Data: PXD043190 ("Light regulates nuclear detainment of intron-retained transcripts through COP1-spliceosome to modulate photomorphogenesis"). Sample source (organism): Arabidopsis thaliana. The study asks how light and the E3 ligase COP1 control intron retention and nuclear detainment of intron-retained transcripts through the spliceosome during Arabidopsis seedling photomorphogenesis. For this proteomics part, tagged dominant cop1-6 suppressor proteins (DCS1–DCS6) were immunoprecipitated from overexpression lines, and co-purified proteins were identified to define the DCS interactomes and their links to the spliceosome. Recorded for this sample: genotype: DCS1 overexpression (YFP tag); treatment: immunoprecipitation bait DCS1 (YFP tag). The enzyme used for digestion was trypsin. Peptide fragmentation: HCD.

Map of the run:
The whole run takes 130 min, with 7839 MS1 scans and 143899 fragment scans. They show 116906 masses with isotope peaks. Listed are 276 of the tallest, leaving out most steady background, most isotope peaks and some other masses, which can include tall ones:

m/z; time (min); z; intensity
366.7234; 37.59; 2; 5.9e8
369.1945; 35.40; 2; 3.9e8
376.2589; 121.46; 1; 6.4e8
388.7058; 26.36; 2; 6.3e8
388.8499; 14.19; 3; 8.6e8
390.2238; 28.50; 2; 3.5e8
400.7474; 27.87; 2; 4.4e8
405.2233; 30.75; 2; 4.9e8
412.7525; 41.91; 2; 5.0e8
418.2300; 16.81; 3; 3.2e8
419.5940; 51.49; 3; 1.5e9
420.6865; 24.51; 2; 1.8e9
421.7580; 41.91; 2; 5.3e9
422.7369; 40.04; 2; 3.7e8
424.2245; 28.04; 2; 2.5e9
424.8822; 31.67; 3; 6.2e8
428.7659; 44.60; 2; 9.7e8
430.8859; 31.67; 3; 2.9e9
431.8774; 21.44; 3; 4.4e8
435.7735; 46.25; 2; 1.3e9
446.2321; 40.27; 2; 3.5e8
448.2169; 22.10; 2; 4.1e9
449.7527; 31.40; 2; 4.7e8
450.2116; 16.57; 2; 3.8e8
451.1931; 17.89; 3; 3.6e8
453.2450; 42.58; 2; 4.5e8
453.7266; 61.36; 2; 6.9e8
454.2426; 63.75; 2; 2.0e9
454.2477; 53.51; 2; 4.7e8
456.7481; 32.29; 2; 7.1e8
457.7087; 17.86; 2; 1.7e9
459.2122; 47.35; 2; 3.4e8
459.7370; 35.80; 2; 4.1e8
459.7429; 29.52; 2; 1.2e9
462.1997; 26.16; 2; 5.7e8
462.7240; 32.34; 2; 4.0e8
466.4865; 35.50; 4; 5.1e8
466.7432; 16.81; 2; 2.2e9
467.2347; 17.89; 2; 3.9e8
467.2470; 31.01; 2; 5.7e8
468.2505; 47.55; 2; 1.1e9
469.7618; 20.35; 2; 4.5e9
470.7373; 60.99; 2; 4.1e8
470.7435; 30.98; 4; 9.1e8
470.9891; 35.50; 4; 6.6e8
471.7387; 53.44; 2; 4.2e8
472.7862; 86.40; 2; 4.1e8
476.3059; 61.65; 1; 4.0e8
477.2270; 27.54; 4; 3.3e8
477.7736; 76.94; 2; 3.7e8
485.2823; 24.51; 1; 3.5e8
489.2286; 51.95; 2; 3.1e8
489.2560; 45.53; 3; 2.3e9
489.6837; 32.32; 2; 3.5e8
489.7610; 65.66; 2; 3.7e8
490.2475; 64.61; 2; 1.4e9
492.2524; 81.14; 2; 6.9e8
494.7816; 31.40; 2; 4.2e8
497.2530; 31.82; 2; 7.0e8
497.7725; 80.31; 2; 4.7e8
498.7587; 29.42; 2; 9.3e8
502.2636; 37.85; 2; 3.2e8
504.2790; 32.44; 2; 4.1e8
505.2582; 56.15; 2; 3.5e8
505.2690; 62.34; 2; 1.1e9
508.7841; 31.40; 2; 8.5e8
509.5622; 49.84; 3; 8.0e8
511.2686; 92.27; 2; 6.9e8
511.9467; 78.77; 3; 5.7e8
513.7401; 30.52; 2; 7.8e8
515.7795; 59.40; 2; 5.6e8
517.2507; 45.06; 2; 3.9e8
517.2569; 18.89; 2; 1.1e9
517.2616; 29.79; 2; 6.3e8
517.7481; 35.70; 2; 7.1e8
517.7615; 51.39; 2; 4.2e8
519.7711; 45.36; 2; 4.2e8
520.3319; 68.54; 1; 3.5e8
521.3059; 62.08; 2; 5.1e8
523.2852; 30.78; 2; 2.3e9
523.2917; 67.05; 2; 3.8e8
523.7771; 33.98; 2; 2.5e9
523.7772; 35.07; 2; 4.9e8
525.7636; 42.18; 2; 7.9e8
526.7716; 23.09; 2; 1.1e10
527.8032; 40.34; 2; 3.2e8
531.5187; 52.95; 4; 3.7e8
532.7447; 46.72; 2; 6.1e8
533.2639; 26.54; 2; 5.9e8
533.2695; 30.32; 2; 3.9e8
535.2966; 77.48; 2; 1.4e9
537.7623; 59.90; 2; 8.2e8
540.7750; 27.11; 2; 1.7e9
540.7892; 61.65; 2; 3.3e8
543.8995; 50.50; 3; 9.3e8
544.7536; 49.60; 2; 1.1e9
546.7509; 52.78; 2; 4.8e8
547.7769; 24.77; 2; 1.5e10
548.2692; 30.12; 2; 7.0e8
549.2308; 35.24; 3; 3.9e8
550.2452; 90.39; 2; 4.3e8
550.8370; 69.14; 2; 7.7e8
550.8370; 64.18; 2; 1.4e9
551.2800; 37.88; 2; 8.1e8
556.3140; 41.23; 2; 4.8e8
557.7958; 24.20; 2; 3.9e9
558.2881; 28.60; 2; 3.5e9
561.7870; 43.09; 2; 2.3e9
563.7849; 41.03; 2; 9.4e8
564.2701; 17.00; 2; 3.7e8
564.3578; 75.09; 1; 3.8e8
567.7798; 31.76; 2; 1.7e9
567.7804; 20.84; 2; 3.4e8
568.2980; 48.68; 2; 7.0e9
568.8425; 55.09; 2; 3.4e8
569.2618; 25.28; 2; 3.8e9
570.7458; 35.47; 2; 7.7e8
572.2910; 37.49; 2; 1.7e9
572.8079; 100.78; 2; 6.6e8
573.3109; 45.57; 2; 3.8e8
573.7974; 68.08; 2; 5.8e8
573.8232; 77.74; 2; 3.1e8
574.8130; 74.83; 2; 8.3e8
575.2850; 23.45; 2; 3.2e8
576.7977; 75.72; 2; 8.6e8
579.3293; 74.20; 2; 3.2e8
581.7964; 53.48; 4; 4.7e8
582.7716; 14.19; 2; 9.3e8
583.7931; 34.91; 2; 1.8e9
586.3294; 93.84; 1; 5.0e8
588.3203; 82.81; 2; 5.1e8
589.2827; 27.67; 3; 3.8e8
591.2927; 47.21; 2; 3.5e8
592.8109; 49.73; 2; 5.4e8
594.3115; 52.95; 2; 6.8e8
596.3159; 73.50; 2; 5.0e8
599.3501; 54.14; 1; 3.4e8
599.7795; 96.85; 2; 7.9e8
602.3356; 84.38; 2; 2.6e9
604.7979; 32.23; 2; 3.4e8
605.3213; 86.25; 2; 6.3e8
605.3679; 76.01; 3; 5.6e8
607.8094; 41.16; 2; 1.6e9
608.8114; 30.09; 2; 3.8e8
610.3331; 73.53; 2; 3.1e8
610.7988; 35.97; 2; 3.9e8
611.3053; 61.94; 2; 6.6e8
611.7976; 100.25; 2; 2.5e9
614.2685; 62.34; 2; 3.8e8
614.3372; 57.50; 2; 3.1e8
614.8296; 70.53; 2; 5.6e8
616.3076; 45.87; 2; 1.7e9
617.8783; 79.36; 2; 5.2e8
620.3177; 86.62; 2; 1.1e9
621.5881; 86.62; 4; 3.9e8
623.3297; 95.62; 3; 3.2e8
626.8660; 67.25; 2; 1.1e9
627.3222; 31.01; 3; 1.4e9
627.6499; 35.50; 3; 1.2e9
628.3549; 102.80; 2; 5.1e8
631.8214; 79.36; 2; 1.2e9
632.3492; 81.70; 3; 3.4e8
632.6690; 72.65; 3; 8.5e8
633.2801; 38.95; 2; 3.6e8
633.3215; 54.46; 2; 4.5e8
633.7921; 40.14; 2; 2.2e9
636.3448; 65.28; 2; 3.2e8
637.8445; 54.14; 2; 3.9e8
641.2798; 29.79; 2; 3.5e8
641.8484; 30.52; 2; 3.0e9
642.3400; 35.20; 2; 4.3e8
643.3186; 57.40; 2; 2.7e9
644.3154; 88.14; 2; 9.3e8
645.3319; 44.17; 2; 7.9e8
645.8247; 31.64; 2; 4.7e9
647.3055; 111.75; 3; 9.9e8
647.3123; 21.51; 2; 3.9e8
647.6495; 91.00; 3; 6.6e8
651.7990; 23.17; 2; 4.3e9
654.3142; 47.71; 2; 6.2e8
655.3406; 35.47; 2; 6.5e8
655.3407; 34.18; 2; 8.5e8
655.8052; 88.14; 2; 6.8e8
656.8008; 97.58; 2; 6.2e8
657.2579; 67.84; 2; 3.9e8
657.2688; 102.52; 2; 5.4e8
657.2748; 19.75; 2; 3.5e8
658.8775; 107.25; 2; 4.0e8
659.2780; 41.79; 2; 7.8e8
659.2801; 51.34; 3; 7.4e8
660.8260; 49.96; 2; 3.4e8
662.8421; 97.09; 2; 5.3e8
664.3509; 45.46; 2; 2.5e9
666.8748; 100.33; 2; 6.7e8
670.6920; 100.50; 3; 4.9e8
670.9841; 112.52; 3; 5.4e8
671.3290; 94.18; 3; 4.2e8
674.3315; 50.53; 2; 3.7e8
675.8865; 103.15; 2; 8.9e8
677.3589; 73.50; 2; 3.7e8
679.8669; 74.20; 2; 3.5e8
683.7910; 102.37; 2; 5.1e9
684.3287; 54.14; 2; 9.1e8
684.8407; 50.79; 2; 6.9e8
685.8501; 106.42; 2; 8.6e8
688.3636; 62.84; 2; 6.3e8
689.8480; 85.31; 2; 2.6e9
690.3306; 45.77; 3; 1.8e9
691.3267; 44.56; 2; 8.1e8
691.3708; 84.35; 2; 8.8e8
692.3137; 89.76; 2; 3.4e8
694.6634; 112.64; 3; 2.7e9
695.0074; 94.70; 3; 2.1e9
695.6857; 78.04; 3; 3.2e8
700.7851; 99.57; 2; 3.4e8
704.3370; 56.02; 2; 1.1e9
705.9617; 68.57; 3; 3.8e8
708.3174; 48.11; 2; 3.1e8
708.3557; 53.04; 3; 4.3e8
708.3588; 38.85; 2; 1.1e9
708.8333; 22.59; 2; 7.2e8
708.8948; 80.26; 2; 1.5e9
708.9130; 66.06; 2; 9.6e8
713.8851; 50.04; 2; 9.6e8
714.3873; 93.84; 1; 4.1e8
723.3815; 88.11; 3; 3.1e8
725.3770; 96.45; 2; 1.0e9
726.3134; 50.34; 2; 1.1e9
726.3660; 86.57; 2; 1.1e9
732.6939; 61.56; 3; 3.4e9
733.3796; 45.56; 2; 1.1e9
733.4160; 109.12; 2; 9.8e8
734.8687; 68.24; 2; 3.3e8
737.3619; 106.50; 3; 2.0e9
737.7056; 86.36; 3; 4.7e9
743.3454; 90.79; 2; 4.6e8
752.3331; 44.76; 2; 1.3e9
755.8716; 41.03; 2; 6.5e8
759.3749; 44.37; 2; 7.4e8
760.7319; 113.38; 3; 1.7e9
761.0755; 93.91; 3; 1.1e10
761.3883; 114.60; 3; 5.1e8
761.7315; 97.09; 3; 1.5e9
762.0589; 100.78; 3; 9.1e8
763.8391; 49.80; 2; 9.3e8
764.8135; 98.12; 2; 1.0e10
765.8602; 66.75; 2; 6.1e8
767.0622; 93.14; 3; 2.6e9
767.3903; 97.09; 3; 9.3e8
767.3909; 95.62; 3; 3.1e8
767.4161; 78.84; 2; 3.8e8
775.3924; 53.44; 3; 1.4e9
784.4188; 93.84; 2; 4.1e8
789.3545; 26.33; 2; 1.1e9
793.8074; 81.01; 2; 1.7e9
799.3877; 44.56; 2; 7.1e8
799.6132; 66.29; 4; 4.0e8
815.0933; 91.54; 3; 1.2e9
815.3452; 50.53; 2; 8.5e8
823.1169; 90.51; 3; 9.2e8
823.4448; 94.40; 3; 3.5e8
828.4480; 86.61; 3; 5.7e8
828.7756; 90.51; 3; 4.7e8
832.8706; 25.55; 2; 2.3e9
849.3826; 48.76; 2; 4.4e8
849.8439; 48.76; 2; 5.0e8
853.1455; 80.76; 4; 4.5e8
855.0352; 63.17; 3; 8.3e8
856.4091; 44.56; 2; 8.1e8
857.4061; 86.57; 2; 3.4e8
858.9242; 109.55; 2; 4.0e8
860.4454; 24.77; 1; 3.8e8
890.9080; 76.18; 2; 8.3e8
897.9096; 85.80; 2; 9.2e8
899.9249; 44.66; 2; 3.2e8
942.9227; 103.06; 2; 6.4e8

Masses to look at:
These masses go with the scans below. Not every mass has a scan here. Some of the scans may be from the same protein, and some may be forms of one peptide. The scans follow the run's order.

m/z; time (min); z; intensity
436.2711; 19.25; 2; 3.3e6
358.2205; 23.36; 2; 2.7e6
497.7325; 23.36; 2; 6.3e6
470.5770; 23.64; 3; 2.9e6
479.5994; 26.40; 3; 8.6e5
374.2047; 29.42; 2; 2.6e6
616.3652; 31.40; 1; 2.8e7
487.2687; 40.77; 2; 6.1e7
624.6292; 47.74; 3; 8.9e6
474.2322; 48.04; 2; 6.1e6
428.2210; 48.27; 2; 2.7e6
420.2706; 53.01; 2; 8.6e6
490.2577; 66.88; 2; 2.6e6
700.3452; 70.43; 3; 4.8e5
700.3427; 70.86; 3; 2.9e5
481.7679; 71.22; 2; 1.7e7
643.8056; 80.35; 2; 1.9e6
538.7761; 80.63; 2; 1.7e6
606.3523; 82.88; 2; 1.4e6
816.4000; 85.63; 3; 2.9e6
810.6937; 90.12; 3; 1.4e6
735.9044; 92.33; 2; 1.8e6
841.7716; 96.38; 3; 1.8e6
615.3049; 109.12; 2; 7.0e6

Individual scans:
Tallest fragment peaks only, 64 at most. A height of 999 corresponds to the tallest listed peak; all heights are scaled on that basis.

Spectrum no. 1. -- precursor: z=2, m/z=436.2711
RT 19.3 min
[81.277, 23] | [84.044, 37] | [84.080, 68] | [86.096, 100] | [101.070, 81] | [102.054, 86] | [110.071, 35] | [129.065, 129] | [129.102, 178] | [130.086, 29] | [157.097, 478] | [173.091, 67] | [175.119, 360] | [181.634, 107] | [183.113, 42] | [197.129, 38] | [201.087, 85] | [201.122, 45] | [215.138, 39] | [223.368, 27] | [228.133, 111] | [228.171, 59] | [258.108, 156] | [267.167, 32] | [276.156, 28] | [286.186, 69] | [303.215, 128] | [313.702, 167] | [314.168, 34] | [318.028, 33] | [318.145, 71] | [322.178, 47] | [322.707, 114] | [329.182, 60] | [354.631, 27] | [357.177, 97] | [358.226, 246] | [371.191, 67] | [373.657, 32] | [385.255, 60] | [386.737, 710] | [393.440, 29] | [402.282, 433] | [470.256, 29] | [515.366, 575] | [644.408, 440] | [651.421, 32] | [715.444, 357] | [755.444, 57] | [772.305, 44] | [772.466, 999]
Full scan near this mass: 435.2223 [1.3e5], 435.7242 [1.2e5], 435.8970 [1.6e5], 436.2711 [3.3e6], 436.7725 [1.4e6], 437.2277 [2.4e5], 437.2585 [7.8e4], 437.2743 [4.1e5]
Peak labels:
m/z 84.044: imm E-H2O
m/z 84.080: imm K-NH3
m/z 86.096: imm L/I
m/z 101.070: internal GA-CO
m/z 102.054: imm E
m/z 129.065: internal GA
m/z 129.102: a2
m/z 157.097: b2
m/z 173.091: internal AE-CO
m/z 175.119: y1
m/z 201.087: internal AE
m/z 228.133: b3
m/z 228.171: internal VK
m/z 258.108: internal GAE
m/z 286.186: y2-NH3
m/z 303.215: y2
m/z 313.702: y5-H2O++
m/z 314.168: internal AEI
m/z 322.707: y5++
m/z 329.182: a4
m/z 357.177: b4
m/z 358.226: y6++
m/z 371.191: internal GAEI
m/z 385.255: y3-NH3
m/z 386.737: y7++
m/z 402.282: y3
m/z 470.256: b5
m/z 515.366: y4
m/z 644.408: y5
m/z 715.444: y6
m/z 755.444: y7-NH3
m/z 772.466: y7
Potential peptides:
- VGAEIVKR, 0.99
From: Chaperonin 60 subunit beta 2, chloroplastic (CPN60B2, Q9LJE4)

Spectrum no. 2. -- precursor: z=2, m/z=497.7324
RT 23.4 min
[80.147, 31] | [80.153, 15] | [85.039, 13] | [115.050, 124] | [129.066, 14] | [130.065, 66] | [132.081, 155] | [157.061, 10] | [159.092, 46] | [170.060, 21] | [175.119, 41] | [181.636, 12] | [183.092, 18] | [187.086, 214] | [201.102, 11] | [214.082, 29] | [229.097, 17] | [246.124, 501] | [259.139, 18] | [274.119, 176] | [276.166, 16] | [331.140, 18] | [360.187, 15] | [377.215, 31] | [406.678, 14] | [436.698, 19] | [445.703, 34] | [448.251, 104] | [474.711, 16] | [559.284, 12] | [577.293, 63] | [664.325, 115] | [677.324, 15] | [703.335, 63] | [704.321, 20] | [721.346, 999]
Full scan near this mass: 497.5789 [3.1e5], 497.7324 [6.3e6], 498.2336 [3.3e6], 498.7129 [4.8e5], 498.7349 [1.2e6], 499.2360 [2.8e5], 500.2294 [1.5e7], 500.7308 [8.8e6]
Peak labels:
m/z 159.092: imm W
m/z 175.119: y1
m/z 246.124: a2
m/z 259.139: y2-NH3
m/z 274.119: b2
m/z 276.166: y2
m/z 331.140: b3
m/z 360.187: y3-NH3
m/z 377.215: y3
m/z 445.703: y8-NH3++
m/z 448.251: y4
m/z 559.284: y5-H2O
m/z 577.293: y5
m/z 664.325: y6
m/z 703.335: y7-H2O
m/z 704.321: y7-NH3
m/z 721.346: y7
Potential peptides:
- SWGSEATTR, 0.99
From: Small ribosomal subunit protein eS8z (RPS8A, Q93VG5)

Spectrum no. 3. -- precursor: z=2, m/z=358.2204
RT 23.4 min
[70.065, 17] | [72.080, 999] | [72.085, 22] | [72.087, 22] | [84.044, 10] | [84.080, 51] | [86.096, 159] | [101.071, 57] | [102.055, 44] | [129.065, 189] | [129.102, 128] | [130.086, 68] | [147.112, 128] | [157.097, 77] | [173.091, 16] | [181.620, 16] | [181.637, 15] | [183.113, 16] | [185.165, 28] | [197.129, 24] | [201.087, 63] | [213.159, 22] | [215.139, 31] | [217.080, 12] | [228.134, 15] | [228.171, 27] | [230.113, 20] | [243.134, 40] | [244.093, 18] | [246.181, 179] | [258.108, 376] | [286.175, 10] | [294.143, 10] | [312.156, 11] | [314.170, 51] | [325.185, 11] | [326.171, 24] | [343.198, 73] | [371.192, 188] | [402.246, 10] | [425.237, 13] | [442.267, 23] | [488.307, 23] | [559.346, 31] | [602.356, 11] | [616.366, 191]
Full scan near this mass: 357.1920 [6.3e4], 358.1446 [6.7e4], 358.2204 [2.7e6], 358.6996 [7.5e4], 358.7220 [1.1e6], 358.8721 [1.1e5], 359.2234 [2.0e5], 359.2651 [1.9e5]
Against scan 1, the neutral mass is about 156.10 Da lighter. Recurring here: that scan's b2 and b3. Moved by the same mass: that scan's y2 to 147.112 (y1 here), y3 to 246.181 (y2 here), y5 to 488.307 (y4 here), y6 to 559.346 (y5 here), y7 to 616.366 (y6 here).
Peak labels:
m/z 72.080: imm V
m/z 84.044: imm E-H2O
m/z 84.080: imm K-NH3
m/z 86.096: imm L/I
m/z 101.071: internal GA-CO
m/z 102.055: imm E
m/z 129.065: internal GA
m/z 129.102: a2
m/z 130.086: y1-NH3
m/z 147.112: y1
m/z 157.097: b2
m/z 173.091: internal AE-CO
m/z 185.165: internal IV-CO
m/z 201.087: internal AE
m/z 213.159: internal IV
m/z 215.139: internal EI-CO
m/z 228.134: b3
m/z 228.171: y2-H2O
m/z 243.134: internal EI
m/z 246.181: y2
m/z 258.108: internal GAE
m/z 314.170: internal AEI
m/z 371.192: internal GAEI
m/z 488.307: y4
m/z 559.346: y5
m/z 616.366: y6
Potential peptides:
- VGAEIVK, 0.75
From: Chaperonin 60 subunit beta 2, chloroplastic (CPN60B2, Q9LJE4), if the peptide is right

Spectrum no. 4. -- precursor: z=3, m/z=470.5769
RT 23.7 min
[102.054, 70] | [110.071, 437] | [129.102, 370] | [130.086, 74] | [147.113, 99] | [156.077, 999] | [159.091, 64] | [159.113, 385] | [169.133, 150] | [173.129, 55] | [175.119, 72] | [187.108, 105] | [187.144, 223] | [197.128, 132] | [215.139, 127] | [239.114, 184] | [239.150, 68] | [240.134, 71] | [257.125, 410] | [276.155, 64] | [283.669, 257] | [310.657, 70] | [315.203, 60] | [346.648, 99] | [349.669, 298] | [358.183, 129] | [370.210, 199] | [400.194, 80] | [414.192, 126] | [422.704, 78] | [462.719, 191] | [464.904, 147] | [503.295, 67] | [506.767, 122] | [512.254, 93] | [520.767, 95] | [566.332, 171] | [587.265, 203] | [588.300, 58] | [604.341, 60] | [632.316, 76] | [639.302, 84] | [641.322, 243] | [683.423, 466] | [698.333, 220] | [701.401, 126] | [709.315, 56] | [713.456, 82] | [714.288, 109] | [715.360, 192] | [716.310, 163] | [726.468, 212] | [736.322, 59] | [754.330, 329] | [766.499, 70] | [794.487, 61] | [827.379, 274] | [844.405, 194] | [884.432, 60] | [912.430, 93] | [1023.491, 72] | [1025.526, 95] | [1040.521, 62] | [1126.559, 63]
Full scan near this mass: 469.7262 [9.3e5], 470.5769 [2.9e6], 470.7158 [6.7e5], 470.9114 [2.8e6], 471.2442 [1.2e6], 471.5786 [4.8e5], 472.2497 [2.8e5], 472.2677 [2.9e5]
Peak labels:
m/z 102.054: imm E
m/z 110.071: imm H
m/z 156.077: y1
m/z 169.133: internal PV-CO
m/z 187.144: internal LT-CO
m/z 197.128: internal PV
m/z 215.139: internal LT
m/z 239.114: y2-H2O
m/z 257.125: y2
m/z 283.669: y5++
m/z 349.669: b6-NH3++
m/z 358.183: b6++
m/z 370.210: y3
m/z 414.192: b7-NH3++
m/z 422.704: b7++
m/z 462.719: b8-NH3++
m/z 464.904: parent-NH3+++
m/z 512.254: b9-NH3++
m/z 520.767: b9++
m/z 566.332: y5
m/z 632.316: y11-H2O++
m/z 641.322: y11++
m/z 698.333: b6-NH3
m/z 715.360: b6
m/z 827.379: b7-NH3
m/z 844.405: b7
m/z 1023.491: b9-NH3
m/z 1040.521: b9
Potential peptides:
- KMRPSDEPVLTH, 0.99
From: Patellin-3 (PATL3, Q56Z59)

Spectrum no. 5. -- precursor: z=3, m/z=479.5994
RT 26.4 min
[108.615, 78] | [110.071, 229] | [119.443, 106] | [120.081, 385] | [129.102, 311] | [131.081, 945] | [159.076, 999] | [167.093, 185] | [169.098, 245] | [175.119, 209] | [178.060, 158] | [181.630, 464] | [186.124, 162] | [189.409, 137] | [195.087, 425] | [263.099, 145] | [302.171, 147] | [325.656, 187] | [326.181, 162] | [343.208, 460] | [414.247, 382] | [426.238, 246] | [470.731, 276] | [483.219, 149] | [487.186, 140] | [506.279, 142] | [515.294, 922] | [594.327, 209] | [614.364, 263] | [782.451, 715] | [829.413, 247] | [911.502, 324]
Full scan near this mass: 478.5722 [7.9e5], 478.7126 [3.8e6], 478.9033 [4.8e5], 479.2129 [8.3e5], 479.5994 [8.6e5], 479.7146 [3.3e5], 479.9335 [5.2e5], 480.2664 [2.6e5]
Peak labels:
m/z 131.081: a2
m/z 159.076: b2
m/z 169.098: internal AP
m/z 175.119: y1
m/z 326.181: y3-NH3
m/z 343.208: y3
m/z 414.247: y4
m/z 515.294: y5
m/z 594.327: internal PAKEPA
m/z 614.364: y6
m/z 782.451: y8
m/z 911.502: y9
Potential peptides:
- SAAPAKEPAVTAPAR, 0.99
From: FCS-Like Zinc finger 6 (FLZ6, Q9SGZ8)

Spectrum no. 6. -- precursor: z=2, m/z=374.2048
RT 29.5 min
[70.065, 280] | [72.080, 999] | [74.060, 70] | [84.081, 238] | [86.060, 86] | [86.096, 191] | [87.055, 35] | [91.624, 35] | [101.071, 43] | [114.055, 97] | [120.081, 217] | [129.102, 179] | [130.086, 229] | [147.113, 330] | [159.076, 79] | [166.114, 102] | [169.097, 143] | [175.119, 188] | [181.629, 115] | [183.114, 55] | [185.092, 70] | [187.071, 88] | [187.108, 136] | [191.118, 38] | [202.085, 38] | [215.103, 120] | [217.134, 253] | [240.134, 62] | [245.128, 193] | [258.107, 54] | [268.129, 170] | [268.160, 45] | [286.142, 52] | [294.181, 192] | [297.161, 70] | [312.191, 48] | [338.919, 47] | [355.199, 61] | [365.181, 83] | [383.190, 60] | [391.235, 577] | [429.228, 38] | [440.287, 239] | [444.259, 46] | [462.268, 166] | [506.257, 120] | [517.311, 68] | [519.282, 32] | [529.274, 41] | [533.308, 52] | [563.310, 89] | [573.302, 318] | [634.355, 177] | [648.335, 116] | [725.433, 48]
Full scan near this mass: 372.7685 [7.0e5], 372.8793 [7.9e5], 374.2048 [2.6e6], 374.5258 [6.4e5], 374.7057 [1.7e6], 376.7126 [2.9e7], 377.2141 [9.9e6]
Peak labels:
m/z 70.065: imm P
m/z 72.080: imm V
m/z 84.081: imm K-NH3
m/z 120.081: imm F
m/z 129.102: y1-H2O
m/z 130.086: y1-NH3
m/z 147.113: y1
m/z 159.076: internal DA-CO
m/z 169.097: internal AP
m/z 187.071: internal DA
m/z 187.108: a2
m/z 215.103: b2
m/z 217.134: internal PF-CO
m/z 240.134: internal AAP
m/z 245.128: internal PF
m/z 258.107: internal DAA
m/z 268.129: b3-H2O
m/z 286.142: b3
m/z 294.181: y2
m/z 391.235: y3
m/z 444.259: y4-H2O
m/z 462.268: y4
m/z 533.308: y5
m/z 648.335: y6
Potential peptides:
- VDAAPFK, 0.99
From: Small ribosomal subunit protein eS8z (RPS8A, Q93VG5) (or a close relative)

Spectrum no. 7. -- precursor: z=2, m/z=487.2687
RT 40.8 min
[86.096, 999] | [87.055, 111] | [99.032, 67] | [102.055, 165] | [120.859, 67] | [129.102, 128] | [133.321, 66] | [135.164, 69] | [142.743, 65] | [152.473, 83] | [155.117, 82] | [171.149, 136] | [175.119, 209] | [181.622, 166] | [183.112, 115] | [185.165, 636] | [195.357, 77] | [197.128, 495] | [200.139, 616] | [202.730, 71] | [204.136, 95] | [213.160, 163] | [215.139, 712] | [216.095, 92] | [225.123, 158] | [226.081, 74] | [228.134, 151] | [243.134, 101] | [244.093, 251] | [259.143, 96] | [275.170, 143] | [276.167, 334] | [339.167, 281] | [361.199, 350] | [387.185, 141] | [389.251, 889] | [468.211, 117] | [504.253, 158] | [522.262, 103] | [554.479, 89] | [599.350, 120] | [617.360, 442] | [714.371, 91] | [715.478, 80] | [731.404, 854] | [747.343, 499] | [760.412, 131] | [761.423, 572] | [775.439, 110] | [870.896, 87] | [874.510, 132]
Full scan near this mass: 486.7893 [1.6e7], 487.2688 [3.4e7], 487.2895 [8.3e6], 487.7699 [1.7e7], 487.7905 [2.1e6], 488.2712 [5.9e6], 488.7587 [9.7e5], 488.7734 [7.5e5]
Peak labels: no ion series assigned
Potential peptides: none found

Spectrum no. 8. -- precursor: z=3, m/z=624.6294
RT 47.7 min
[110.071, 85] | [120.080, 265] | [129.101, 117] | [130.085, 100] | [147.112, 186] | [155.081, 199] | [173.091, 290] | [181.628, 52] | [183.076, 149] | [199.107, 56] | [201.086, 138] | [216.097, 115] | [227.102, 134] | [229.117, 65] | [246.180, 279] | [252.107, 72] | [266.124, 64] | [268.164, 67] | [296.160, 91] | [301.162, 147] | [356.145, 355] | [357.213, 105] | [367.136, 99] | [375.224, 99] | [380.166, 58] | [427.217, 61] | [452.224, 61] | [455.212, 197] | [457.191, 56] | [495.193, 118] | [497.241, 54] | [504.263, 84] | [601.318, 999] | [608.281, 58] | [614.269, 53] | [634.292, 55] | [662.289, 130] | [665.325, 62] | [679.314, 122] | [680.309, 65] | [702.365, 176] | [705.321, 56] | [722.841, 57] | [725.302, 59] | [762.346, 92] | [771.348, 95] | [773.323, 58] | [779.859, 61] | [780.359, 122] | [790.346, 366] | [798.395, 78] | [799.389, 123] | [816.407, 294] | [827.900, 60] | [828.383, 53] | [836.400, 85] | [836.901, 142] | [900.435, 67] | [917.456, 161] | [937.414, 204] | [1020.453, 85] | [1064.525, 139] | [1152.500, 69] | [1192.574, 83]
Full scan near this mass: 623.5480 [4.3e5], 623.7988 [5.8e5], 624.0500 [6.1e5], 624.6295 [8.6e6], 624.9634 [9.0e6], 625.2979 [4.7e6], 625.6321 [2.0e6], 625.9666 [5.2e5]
Peak labels:
m/z 110.071: imm H
m/z 120.080: imm F
m/z 129.101: y1-H2O
m/z 130.085: y1-NH3
m/z 147.112: y1
m/z 173.091: a2
m/z 183.076: b2-H2O
m/z 199.107: internal TP
m/z 201.086: b2
m/z 216.097: internal TN
m/z 227.102: internal PE
m/z 229.117: internal LD
m/z 246.180: y2
m/z 252.107: internal NH
m/z 266.124: internal HQ
m/z 296.160: b3-H2O
m/z 301.162: y5++
m/z 356.145: internal PEE
m/z 357.213: y3-H2O
m/z 367.136: internal DNH
m/z 375.224: y3
m/z 380.166: internal NHQ
m/z 455.212: internal PEEV
m/z 457.191: internal TPEE
m/z 495.193: internal DNHQ
m/z 504.263: y4
m/z 601.318: y5
m/z 662.289: b6-H2O
m/z 665.325: y11++
m/z 702.365: y6
m/z 771.348: y13-NH3++
m/z 779.859: y13++
m/z 790.346: b7-H2O
m/z 798.395: y7-H2O
m/z 799.389: y7-NH3
m/z 816.407: y7
m/z 836.400: y14++
m/z 836.901: y14++ isotope
m/z 900.435: y8-NH3
m/z 917.456: y8
m/z 937.414: b8-H2O
m/z 1064.525: y9
m/z 1152.500: b10-H2O
m/z 1192.574: y10
Potential peptides:
- EALDNHQFTNTPEEVK, 0.99
From: Patellin-3 (PATL3, Q56Z59)

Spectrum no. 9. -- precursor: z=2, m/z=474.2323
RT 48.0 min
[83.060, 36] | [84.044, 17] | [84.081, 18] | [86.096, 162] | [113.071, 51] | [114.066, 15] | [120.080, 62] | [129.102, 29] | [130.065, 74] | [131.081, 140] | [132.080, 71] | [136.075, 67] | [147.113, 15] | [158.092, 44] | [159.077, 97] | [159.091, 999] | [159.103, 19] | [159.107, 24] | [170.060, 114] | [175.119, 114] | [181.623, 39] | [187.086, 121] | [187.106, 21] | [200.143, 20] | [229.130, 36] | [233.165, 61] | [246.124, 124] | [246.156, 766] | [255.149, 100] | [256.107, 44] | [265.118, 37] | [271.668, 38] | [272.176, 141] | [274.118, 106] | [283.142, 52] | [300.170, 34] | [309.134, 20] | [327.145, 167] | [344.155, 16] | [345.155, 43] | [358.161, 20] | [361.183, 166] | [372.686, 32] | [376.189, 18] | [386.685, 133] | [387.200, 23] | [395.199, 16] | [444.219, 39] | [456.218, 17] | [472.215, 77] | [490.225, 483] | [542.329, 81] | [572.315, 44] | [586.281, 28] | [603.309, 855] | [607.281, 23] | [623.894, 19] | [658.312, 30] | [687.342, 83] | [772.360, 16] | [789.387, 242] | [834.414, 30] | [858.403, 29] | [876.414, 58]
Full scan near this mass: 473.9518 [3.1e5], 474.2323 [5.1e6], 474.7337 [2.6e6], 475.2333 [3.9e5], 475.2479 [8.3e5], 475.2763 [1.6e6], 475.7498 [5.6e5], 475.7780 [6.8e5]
Peak labels:
m/z 84.044: imm E-H2O
m/z 86.096: imm L/I
m/z 131.081: a2
m/z 158.092: y1-NH3
m/z 159.077: b2
m/z 159.091: imm W
m/z 175.119: y1
m/z 229.130: y2-NH3
m/z 246.124: internal SW-CO
m/z 246.156: y2
m/z 256.107: internal SW-H2O
m/z 272.176: internal WL-CO
m/z 274.118: internal SW
m/z 300.170: internal WL
m/z 327.145: b3-H2O
m/z 344.155: y3-NH3
m/z 345.155: b3
m/z 358.161: internal LED
m/z 361.183: y3
m/z 386.685: y6-NH3++
m/z 387.200: internal SWL
m/z 395.199: y6++
m/z 472.215: y4-H2O
m/z 490.225: y4
m/z 586.281: y5-NH3
m/z 603.309: y5
m/z 772.360: y6-NH3
m/z 789.387: y6
m/z 858.403: y7-H2O
m/z 876.414: y7
Potential peptides:
- ASWLEDAR, 0.99
From: Ras-related protein RABB1c (RABB1C, P92963) (or a close relative)

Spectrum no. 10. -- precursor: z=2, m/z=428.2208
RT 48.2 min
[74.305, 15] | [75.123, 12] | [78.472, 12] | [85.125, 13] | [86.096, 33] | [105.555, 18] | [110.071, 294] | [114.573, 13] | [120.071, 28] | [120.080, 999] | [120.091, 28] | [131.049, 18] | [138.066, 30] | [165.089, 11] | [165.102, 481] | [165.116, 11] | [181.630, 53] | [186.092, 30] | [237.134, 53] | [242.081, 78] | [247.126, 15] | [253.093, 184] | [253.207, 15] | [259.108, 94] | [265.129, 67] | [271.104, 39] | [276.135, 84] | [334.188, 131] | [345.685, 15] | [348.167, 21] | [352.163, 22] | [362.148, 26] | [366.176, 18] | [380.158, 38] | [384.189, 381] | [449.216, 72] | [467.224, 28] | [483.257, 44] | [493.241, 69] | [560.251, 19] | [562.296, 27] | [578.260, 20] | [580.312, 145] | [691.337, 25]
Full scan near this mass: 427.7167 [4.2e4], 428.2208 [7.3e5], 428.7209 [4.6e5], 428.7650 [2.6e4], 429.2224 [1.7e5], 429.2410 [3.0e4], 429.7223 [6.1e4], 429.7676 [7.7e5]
Peak labels:
m/z 86.096: imm L/I
m/z 110.071: imm H
m/z 120.080: imm F
m/z 237.134: internal VH
m/z 253.093: internal HD
m/z 259.108: b2-NH3
m/z 276.135: b2
m/z 334.188: internal PVH
m/z 345.685: y6-H2O++
m/z 352.163: internal VHD
m/z 366.176: y3-H2O
m/z 384.189: y3
m/z 449.216: internal PVHD
m/z 483.257: y4
m/z 562.296: y5-H2O
m/z 580.312: y5
m/z 691.337: y6-NH3
Potential peptides:
- FQPVHDL, 0.95
From: Ras-related protein RABB1c (RABB1C, P92963) (or a close relative)

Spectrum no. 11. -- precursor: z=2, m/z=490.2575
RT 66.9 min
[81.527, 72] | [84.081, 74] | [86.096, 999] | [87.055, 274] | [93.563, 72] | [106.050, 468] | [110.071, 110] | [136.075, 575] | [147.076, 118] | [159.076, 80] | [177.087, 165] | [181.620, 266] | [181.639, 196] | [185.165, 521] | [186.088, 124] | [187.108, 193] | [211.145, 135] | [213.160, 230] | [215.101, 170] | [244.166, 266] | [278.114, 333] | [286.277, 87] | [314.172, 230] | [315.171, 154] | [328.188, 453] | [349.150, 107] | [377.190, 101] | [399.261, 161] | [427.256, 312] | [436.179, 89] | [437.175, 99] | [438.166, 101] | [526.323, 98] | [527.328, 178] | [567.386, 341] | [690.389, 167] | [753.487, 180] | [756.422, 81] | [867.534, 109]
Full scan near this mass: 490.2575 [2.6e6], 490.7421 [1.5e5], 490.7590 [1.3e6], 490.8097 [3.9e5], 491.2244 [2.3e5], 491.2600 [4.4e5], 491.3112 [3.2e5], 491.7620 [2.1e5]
Peak labels:
m/z 86.096: imm L/I
m/z 87.055: imm N
m/z 106.050: y1
m/z 136.075: imm Y
m/z 159.076: y2-H2O
m/z 177.087: y2
m/z 185.165: a2
m/z 186.088: internal NA
m/z 187.108: internal DV-CO
m/z 213.160: b2
m/z 215.101: internal DV
m/z 278.114: internal YN
m/z 314.172: internal DVV
m/z 328.188: b3
m/z 349.150: internal YNA
m/z 399.261: a4
m/z 427.256: b4
m/z 436.179: y4-H2O
m/z 526.323: b5
Potential peptides:
- VLDVVYNAS, 0.99
From: Small ribosomal subunit protein eS8z (RPS8A, Q93VG5)

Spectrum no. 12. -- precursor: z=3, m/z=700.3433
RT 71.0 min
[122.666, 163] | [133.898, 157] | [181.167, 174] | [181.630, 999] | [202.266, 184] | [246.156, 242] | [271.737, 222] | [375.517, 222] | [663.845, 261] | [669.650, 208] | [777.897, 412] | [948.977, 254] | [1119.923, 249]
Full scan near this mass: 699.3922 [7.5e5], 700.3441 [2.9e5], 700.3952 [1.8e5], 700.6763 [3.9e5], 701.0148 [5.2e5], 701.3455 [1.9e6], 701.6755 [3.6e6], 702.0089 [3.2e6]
Peak labels:
m/z 246.156: y2
m/z 663.845: y12++
m/z 777.897: y14++
m/z 948.977: y17++
Potential peptides:
- AMDNLVEPNRDEALAVDAR, 0.60
From: DNA topoisomerase 3-beta (At2g32000, F4ISQ7), if the peptide is right

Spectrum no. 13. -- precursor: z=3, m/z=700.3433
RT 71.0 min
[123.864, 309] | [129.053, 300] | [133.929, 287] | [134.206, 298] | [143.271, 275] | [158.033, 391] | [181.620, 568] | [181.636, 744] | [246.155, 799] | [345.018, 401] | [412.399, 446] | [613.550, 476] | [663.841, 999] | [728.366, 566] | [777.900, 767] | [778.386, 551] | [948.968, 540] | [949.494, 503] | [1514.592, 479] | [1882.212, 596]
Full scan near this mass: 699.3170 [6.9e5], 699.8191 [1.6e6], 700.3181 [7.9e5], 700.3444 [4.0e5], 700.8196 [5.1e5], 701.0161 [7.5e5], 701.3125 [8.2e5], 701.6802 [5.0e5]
Peak labels:
m/z 246.155: y2
m/z 663.841: y12++
m/z 728.366: y13++
m/z 777.900: y14++
m/z 948.968: y17++
Potential peptides:
- AMDNLVEPNRDEALAVDAR, 0.90
From: DNA topoisomerase 3-beta (At2g32000, F4ISQ7)

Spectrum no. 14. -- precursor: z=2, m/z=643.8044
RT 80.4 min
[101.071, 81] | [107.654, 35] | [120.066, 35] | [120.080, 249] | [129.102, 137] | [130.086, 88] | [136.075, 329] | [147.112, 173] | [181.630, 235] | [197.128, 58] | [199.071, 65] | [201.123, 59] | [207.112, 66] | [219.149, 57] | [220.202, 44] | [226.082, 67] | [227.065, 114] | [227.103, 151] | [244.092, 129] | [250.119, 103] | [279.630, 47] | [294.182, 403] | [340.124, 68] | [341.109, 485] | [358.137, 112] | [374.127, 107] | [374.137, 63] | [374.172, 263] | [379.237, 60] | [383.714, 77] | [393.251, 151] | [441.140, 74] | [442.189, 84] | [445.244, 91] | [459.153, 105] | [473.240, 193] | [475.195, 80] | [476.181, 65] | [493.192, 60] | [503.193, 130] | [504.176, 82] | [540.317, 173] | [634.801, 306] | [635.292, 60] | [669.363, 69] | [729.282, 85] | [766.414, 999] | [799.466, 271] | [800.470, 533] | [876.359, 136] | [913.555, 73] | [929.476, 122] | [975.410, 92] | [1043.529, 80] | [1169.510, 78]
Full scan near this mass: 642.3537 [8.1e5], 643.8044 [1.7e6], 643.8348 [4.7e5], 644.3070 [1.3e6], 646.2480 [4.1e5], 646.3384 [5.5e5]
Peak labels:
m/z 101.071: a1
m/z 120.080: imm F
m/z 129.102: y1-H2O
m/z 130.086: y1-NH3
m/z 136.075: imm Y
m/z 147.112: y1
m/z 226.082: b2-H2O
m/z 227.065: b2-NH3
m/z 227.103: internal PE
m/z 244.092: b2
m/z 294.182: y2
m/z 340.124: b3-H2O
m/z 341.109: b3-NH3
m/z 358.137: b3
m/z 374.172: internal PEF
m/z 383.714: y6++
m/z 393.251: y3
m/z 473.240: internal PEFV
m/z 503.193: b4-H2O
m/z 504.176: b4-NH3
m/z 540.317: y4
m/z 634.801: parent-H2O++
m/z 635.292: parent-NH3++
m/z 669.363: y5
m/z 729.282: b6-H2O
m/z 766.414: y6
m/z 876.359: b7-H2O
m/z 929.476: y7
m/z 975.410: b8-H2O
m/z 1043.529: y8
Potential peptides:
- QDNYPEFVFK, 0.99
From: Patellin-3 (PATL3, Q56Z59)

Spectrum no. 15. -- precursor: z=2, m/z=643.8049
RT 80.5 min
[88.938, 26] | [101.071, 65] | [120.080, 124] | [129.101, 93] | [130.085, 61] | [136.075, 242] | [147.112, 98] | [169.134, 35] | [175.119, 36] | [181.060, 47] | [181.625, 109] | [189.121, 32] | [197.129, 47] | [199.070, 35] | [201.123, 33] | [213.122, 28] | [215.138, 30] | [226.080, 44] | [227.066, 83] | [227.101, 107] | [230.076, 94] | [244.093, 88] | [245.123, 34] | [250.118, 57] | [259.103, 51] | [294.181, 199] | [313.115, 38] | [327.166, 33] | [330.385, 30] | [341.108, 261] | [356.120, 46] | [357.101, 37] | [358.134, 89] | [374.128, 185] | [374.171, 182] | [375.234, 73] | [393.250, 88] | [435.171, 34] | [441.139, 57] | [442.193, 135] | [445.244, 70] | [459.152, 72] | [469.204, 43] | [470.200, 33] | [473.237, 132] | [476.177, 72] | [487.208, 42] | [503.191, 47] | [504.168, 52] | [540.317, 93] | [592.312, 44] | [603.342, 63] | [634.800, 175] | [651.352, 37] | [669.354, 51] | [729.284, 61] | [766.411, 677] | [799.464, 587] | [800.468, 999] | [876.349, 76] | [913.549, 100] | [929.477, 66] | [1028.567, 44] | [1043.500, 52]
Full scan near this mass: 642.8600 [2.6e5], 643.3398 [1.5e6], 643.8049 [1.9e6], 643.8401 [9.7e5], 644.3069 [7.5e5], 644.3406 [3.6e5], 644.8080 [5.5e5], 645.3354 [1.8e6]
The same precursor as scan 14 and at about the same time. Recurring here: scan 14's b3, y1, y2, y3, y4, y5, y6 and y7.
Peak labels:
m/z 101.071: a1
m/z 120.080: imm F
m/z 129.101: y1-H2O
m/z 130.085: y1-NH3
m/z 136.075: imm Y
m/z 147.112: y1
m/z 226.080: b2-H2O
m/z 227.066: b2-NH3
m/z 227.101: internal PE
m/z 230.076: internal DN
m/z 244.093: b2
m/z 294.181: y2
m/z 341.108: b3-NH3
m/z 358.134: b3
m/z 374.171: internal PEF
m/z 393.250: y3
m/z 473.237: internal PEFV
m/z 503.191: b4-H2O
m/z 504.168: b4-NH3
m/z 540.317: y4
m/z 634.800: parent-H2O++
m/z 651.352: y5-H2O
m/z 669.354: y5
m/z 729.284: b6-H2O
m/z 766.411: y6
m/z 876.349: b7-H2O
m/z 929.477: y7
Potential peptides:
- QDNYPEFVFK, 0.99
From: Patellin-3 (PATL3, Q56Z59)

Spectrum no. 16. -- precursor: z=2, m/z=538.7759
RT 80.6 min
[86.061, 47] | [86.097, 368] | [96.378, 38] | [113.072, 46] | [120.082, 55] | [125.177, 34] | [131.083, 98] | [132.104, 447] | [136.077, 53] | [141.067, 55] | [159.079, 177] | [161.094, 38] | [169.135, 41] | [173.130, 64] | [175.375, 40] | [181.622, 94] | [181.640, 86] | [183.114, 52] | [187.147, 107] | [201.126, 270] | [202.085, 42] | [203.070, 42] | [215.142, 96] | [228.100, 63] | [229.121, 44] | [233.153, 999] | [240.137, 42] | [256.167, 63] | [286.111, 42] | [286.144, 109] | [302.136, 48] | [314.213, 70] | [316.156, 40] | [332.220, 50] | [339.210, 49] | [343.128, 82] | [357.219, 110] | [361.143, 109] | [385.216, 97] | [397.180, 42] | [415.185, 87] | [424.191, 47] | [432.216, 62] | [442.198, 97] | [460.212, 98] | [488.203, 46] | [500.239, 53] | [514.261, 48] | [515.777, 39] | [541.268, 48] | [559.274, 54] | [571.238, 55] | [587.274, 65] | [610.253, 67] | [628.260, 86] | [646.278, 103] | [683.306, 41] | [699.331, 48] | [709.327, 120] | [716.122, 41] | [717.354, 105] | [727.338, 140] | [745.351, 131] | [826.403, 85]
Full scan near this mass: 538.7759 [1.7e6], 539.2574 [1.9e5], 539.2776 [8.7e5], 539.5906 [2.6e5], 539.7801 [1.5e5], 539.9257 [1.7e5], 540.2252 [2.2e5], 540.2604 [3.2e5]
Peak labels:
m/z 86.097: imm L/I
m/z 131.083: a2
m/z 132.104: y1
m/z 141.067: b2-H2O
m/z 159.079: b2
m/z 173.130: internal VT-CO
m/z 183.114: internal VT-H2O
m/z 201.126: internal VT
m/z 203.070: internal SD
m/z 215.142: y2-H2O
m/z 228.100: b3-H2O
m/z 229.121: internal VE
m/z 233.153: y2
m/z 256.167: internal GVV
m/z 286.144: internal VEG
m/z 314.213: y3-H2O
m/z 332.220: y3
m/z 343.128: b4-H2O
m/z 357.219: internal GVVT
m/z 361.143: b4
m/z 385.216: internal VEGV
m/z 432.216: a5
m/z 442.198: b5-H2O
m/z 460.212: b5
m/z 571.238: b6-H2O
m/z 628.260: b7-H2O
m/z 646.278: b7
m/z 717.354: a8
m/z 727.338: b8-H2O
m/z 745.351: b8
m/z 826.403: b9-H2O
Potential peptides:
- GTSDVEGVVTL, 0.99
From: Superoxide dismutase [Cu-Zn] 2, chloroplastic (CSD2, O78310)

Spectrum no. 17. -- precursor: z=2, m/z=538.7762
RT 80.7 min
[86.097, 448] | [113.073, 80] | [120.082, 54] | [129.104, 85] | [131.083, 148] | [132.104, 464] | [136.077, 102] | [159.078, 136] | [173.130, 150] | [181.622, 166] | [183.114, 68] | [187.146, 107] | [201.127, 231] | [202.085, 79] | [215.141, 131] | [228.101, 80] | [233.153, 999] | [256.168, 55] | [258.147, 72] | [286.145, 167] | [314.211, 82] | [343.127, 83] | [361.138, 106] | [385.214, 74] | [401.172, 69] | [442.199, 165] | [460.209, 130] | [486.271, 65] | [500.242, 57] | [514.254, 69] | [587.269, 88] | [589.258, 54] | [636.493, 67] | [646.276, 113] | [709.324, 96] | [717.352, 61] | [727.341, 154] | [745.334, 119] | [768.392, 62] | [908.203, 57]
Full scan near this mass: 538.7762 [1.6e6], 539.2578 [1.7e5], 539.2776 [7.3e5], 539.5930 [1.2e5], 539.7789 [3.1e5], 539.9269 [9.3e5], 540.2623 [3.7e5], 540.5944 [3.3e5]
The same precursor as scan 16 and at about the same time. Recurring here: scan 16's b2, b4, b5, b7, y1 and y2.
Peak labels:
m/z 86.097: imm L/I
m/z 131.083: a2
m/z 132.104: y1
m/z 159.078: b2
m/z 173.130: internal VT-CO
m/z 183.114: internal VT-H2O
m/z 201.127: internal VT
m/z 215.141: y2-H2O
m/z 228.101: b3-H2O
m/z 233.153: y2
m/z 256.168: internal GVV
m/z 286.145: internal VEG
m/z 314.211: y3-H2O
m/z 343.127: b4-H2O
m/z 361.138: b4
m/z 385.214: internal VEGV
m/z 401.172: internal DVEG
m/z 442.199: b5-H2O
m/z 460.209: b5
m/z 589.258: b6
m/z 646.276: b7
m/z 727.341: b8-H2O
Potential peptides:
- GTSDVEGVVTL, 0.99
From: Superoxide dismutase [Cu-Zn] 2, chloroplastic (CSD2, O78310)

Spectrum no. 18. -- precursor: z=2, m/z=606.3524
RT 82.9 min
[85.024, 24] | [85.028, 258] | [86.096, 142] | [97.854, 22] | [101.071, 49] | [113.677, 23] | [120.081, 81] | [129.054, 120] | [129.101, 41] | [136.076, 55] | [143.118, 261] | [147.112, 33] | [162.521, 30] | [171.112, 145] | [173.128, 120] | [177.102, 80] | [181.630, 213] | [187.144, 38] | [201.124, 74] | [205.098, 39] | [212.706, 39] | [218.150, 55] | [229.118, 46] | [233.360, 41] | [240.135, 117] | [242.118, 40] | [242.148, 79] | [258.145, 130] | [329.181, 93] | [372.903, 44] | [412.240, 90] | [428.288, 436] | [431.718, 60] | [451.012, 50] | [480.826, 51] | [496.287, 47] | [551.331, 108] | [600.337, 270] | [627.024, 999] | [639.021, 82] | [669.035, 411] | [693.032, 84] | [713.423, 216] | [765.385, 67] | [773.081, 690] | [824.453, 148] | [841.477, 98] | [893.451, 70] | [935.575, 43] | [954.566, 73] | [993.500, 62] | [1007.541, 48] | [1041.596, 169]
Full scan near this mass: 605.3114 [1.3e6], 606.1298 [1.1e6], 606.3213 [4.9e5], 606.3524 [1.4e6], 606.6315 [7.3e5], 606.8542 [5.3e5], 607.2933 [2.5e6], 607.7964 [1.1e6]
Peak labels:
m/z 86.096: imm L/I
m/z 101.071: imm Q
m/z 129.101: y1-H2O
m/z 143.118: a2
m/z 147.112: y1
m/z 171.112: b2
m/z 201.124: y2-NH3
m/z 218.150: y2
m/z 240.135: b3-H2O
m/z 258.145: b3
m/z 329.181: internal SLQ
m/z 412.240: y8-H2O++
m/z 428.288: y4
m/z 600.337: y6
m/z 713.423: y7
m/z 824.453: y8-NH3
m/z 841.477: y8
m/z 954.566: y9
m/z 1041.596: y10
Potential peptides:
- AVSLQLGDPLAK, 0.99
From: Protein PAT1 homolog (PAT1, Q0WPK4)

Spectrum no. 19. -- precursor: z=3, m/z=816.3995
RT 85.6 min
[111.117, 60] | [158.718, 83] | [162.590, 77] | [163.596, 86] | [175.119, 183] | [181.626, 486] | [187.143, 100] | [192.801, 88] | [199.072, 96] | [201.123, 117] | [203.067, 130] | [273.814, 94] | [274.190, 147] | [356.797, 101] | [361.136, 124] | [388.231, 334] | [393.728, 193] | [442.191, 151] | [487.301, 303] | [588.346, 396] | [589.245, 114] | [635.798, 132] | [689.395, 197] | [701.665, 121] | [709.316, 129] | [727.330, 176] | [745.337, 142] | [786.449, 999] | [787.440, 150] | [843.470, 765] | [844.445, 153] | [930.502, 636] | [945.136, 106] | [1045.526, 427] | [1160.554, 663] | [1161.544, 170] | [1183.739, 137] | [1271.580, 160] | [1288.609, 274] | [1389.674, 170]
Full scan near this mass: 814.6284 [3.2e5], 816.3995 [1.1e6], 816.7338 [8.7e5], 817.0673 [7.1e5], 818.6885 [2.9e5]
Peak labels:
m/z 175.119: y1
m/z 201.123: internal VT
m/z 203.067: internal SD
m/z 274.190: y2
m/z 361.136: b4
m/z 388.231: y3
m/z 393.728: y7++
m/z 442.191: b5-H2O
m/z 487.301: y4
m/z 588.346: y5
m/z 589.245: b6
m/z 689.395: y6
m/z 727.330: b8-H2O
m/z 745.337: b8
m/z 786.449: y7
m/z 843.470: y8
m/z 930.502: y9
m/z 1045.526: y10
m/z 1160.554: y11
m/z 1271.580: y12-NH3
m/z 1288.609: y12
m/z 1389.674: y13
Potential peptides:
- GTSDVEGVVTLTQDDSGPTTVNVR, 0.99
From: Superoxide dismutase [Cu-Zn] 2, chloroplastic (CSD2, O78310)

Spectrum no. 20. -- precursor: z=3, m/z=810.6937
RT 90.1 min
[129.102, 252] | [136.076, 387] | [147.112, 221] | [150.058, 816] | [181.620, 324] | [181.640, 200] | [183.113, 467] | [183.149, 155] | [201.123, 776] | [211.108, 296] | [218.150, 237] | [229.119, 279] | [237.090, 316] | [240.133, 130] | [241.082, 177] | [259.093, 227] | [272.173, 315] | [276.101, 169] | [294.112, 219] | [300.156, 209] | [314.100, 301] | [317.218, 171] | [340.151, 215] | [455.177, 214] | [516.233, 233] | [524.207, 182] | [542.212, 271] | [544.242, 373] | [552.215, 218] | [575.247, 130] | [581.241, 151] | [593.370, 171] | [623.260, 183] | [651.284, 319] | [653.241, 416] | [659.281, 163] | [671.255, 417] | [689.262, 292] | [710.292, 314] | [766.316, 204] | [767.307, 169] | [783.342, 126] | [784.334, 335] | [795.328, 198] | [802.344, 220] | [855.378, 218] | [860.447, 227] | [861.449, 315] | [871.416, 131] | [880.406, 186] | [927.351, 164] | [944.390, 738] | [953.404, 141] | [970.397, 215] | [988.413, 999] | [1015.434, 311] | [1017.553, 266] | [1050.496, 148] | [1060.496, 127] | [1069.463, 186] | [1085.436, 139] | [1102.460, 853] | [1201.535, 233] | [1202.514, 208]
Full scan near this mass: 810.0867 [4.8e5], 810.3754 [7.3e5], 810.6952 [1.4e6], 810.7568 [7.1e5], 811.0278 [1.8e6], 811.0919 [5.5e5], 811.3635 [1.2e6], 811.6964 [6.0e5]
Peak labels:
m/z 150.058: y1
m/z 201.123: a2
m/z 211.108: b2-H2O
m/z 229.119: b2
m/z 237.090: y2
m/z 276.101: y3-H2O
m/z 294.112: y3
m/z 300.156: internal LAD
m/z 340.151: b3-H2O
m/z 455.177: b4-H2O
m/z 542.212: b5-H2O
m/z 659.281: y6
m/z 671.255: b6-H2O
m/z 689.262: b6
m/z 784.334: b7-H2O
m/z 802.344: b7
m/z 855.378: b8-H2O
m/z 871.416: y18++
m/z 927.351: y9-NH3
m/z 944.390: y9
m/z 970.397: b9-H2O
m/z 988.413: b9
m/z 1015.434: y10
m/z 1069.463: b10-H2O
m/z 1085.436: y11-NH3
m/z 1102.460: y11
m/z 1201.535: y12
Potential peptides:
- EVEDSELADVAAVSAGNNHEVGSM, 0.99
From: Chaperonin 60 subunit beta 2, chloroplastic (CPN60B2, Q9LJE4)

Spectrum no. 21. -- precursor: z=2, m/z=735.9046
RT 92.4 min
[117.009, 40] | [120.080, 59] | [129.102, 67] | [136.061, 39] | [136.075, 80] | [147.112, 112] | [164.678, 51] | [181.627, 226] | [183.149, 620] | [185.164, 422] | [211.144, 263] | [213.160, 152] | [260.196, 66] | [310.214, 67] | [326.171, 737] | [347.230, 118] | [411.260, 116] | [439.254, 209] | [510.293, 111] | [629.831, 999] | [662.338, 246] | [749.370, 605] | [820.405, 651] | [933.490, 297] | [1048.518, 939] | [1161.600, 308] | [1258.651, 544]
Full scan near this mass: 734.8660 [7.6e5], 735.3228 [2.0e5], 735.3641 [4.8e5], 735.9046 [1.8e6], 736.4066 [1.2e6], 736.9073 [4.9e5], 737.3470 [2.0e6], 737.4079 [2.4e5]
Peak labels:
m/z 129.102: y1-H2O
m/z 147.112: y1
m/z 183.149: internal LP-CO
m/z 185.164: a2
m/z 211.144: internal LP
m/z 213.160: b2
m/z 260.196: y2
m/z 310.214: b3
m/z 326.171: internal PLD
m/z 347.230: y3
m/z 439.254: internal LPLD
m/z 510.293: internal PLDLA
m/z 629.831: y12++
m/z 662.338: y6
m/z 749.370: y7
m/z 820.405: y8
m/z 933.490: y9
m/z 1048.518: y10
m/z 1161.600: y11
m/z 1258.651: y12
Potential peptides:
- VLPLDLASGEESLK, 0.99
From: T21P5.25 protein (T21P5.25, Q9SRN7)

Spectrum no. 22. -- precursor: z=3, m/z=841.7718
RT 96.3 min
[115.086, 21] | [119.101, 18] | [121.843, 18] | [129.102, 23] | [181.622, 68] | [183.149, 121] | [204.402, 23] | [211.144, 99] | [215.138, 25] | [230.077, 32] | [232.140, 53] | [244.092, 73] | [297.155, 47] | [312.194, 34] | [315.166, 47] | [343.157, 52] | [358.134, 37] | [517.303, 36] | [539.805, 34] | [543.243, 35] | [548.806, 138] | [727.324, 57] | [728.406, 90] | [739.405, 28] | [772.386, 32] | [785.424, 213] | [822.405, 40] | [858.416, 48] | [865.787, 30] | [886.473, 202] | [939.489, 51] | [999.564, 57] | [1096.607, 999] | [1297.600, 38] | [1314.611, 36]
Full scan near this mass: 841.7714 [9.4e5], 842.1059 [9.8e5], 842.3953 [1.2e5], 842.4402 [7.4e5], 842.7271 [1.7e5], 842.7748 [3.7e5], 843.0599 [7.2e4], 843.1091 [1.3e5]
Peak labels:
m/z 183.149: internal IP-CO
m/z 211.144: internal IP
m/z 215.138: internal TI
m/z 230.077: internal DN
m/z 232.140: y2
m/z 244.092: b3
m/z 315.166: a4
m/z 343.157: b4
m/z 358.134: internal DNQ
m/z 517.303: y5
m/z 539.805: y11-H2O++
m/z 543.243: b6
m/z 548.806: y11++
m/z 727.324: b8-H2O
m/z 728.406: y7
m/z 785.424: y8
m/z 858.416: b9
m/z 886.473: y9
m/z 999.564: y10
m/z 1096.607: y11
m/z 1297.600: b13-NH3
m/z 1314.611: b13
Potential peptides:
- ADGVAETTIVDNQIPLTGPNSVVGR, 0.99
From: Superoxide dismutase [Cu-Zn] 2, chloroplastic (CSD2, O78310)

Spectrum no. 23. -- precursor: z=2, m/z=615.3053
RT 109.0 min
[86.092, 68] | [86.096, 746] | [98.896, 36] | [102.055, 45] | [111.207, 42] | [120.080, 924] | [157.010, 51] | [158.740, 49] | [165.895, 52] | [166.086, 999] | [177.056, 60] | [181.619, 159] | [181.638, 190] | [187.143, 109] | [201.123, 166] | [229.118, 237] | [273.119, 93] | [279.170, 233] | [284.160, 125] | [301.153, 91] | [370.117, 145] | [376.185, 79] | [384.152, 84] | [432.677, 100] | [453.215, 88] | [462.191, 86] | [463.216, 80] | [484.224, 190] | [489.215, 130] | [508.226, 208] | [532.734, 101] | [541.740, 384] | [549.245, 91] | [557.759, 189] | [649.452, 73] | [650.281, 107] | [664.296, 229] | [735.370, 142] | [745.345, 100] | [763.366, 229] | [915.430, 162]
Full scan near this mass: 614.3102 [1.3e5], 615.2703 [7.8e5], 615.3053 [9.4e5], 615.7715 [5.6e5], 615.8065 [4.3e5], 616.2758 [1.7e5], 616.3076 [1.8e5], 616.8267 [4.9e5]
Peak labels:
m/z 86.096: imm L/I
m/z 120.080: imm F
m/z 166.086: y1
m/z 201.123: a2
m/z 229.118: b2
m/z 279.170: y2
m/z 376.185: b3
m/z 463.216: b4
m/z 664.296: b7
m/z 735.370: a8
m/z 745.345: b8-H2O
m/z 763.366: b8
Potential peptides:
- LDFSSGGVSTIF, 0.99
From: Patellin-3 (PATL3, Q56Z59)

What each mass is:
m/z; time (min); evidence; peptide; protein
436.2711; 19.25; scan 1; VGAEIVKR; CPN60B2
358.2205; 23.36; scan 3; VGAEIVK (uncertain); CPN60B2, if the peptide is right
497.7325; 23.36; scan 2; SWGSEATTR; RPS8A
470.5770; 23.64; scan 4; KMRPSDEPVLTH; PATL3
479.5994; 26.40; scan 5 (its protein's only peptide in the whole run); SAAPAKEPAVTAPAR; FLZ6 (rests on one peptide)
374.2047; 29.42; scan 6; VDAAPFK; RPS8A (or a close relative)
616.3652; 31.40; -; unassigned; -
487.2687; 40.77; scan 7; unassigned; -
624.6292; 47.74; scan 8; EALDNHQFTNTPEEVK; PATL3
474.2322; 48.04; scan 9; ASWLEDAR; RABB1C (or a close relative)
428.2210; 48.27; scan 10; FQPVHDL; RABB1C (or a close relative)
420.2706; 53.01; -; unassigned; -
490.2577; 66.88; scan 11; VLDVVYNAS; RPS8A
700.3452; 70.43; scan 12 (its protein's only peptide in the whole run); AMDNLVEPNRDEALAVDAR (uncertain); At2g32000, if the peptide is right (rests on one peptide)
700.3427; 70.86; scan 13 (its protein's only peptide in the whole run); AMDNLVEPNRDEALAVDAR; At2g32000 (rests on one peptide)
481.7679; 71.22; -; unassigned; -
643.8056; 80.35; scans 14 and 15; QDNYPEFVFK; PATL3
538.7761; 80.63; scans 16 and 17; GTSDVEGVVTL; CSD2
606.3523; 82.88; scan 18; AVSLQLGDPLAK; PAT1
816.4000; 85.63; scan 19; GTSDVEGVVTLTQDDSGPTTVNVR; CSD2
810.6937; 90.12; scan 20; EVEDSELADVAAVSAGNNHEVGSM; CPN60B2
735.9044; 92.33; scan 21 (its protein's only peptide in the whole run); VLPLDLASGEESLK; T21P5.25 (rests on one peptide)
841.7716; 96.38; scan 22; ADGVAETTIVDNQIPLTGPNSVVGR; CSD2
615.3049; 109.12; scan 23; LDFSSGGVSTIF; PATL3

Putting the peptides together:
- Scans 1 and 20: 2 peptides of Chaperonin 60 subunit beta 2, chloroplastic (CPN60B2, Q9LJE4). These scans cover residues 188-211 and 490-497 of its 596 residues. Scan 3 may belong here too.
- Scans 2, 6 and 11: 3 peptides of Small ribosomal subunit protein eS8z (RPS8A, Q93VG5). These scans cover residues 67-75, 79-87 and 105-111 of its 222 residues. 1 of the peptides could also come from a close relative.
- Scans 4, 8, 14, 15 and 23: 4 peptides of Patellin-3 (PATL3, Q56Z59). These scans cover residues 136-151, 267-278, 306-315 and 446-457 of its 490 residues.
- Scans 9 and 10: 2 peptides of Ras-related protein RABB1c (RABB1C, P92963). These scans cover residues 31-37 and 98-105 of its 211 residues. Each could also come from a close relative.
- Scans 16, 17, 19 and 22: 3 peptides of Superoxide dismutase [Cu-Zn] 2, chloroplastic (CSD2, O78310). These scans cover residues 73-96 and 153-177 of its 216 residues.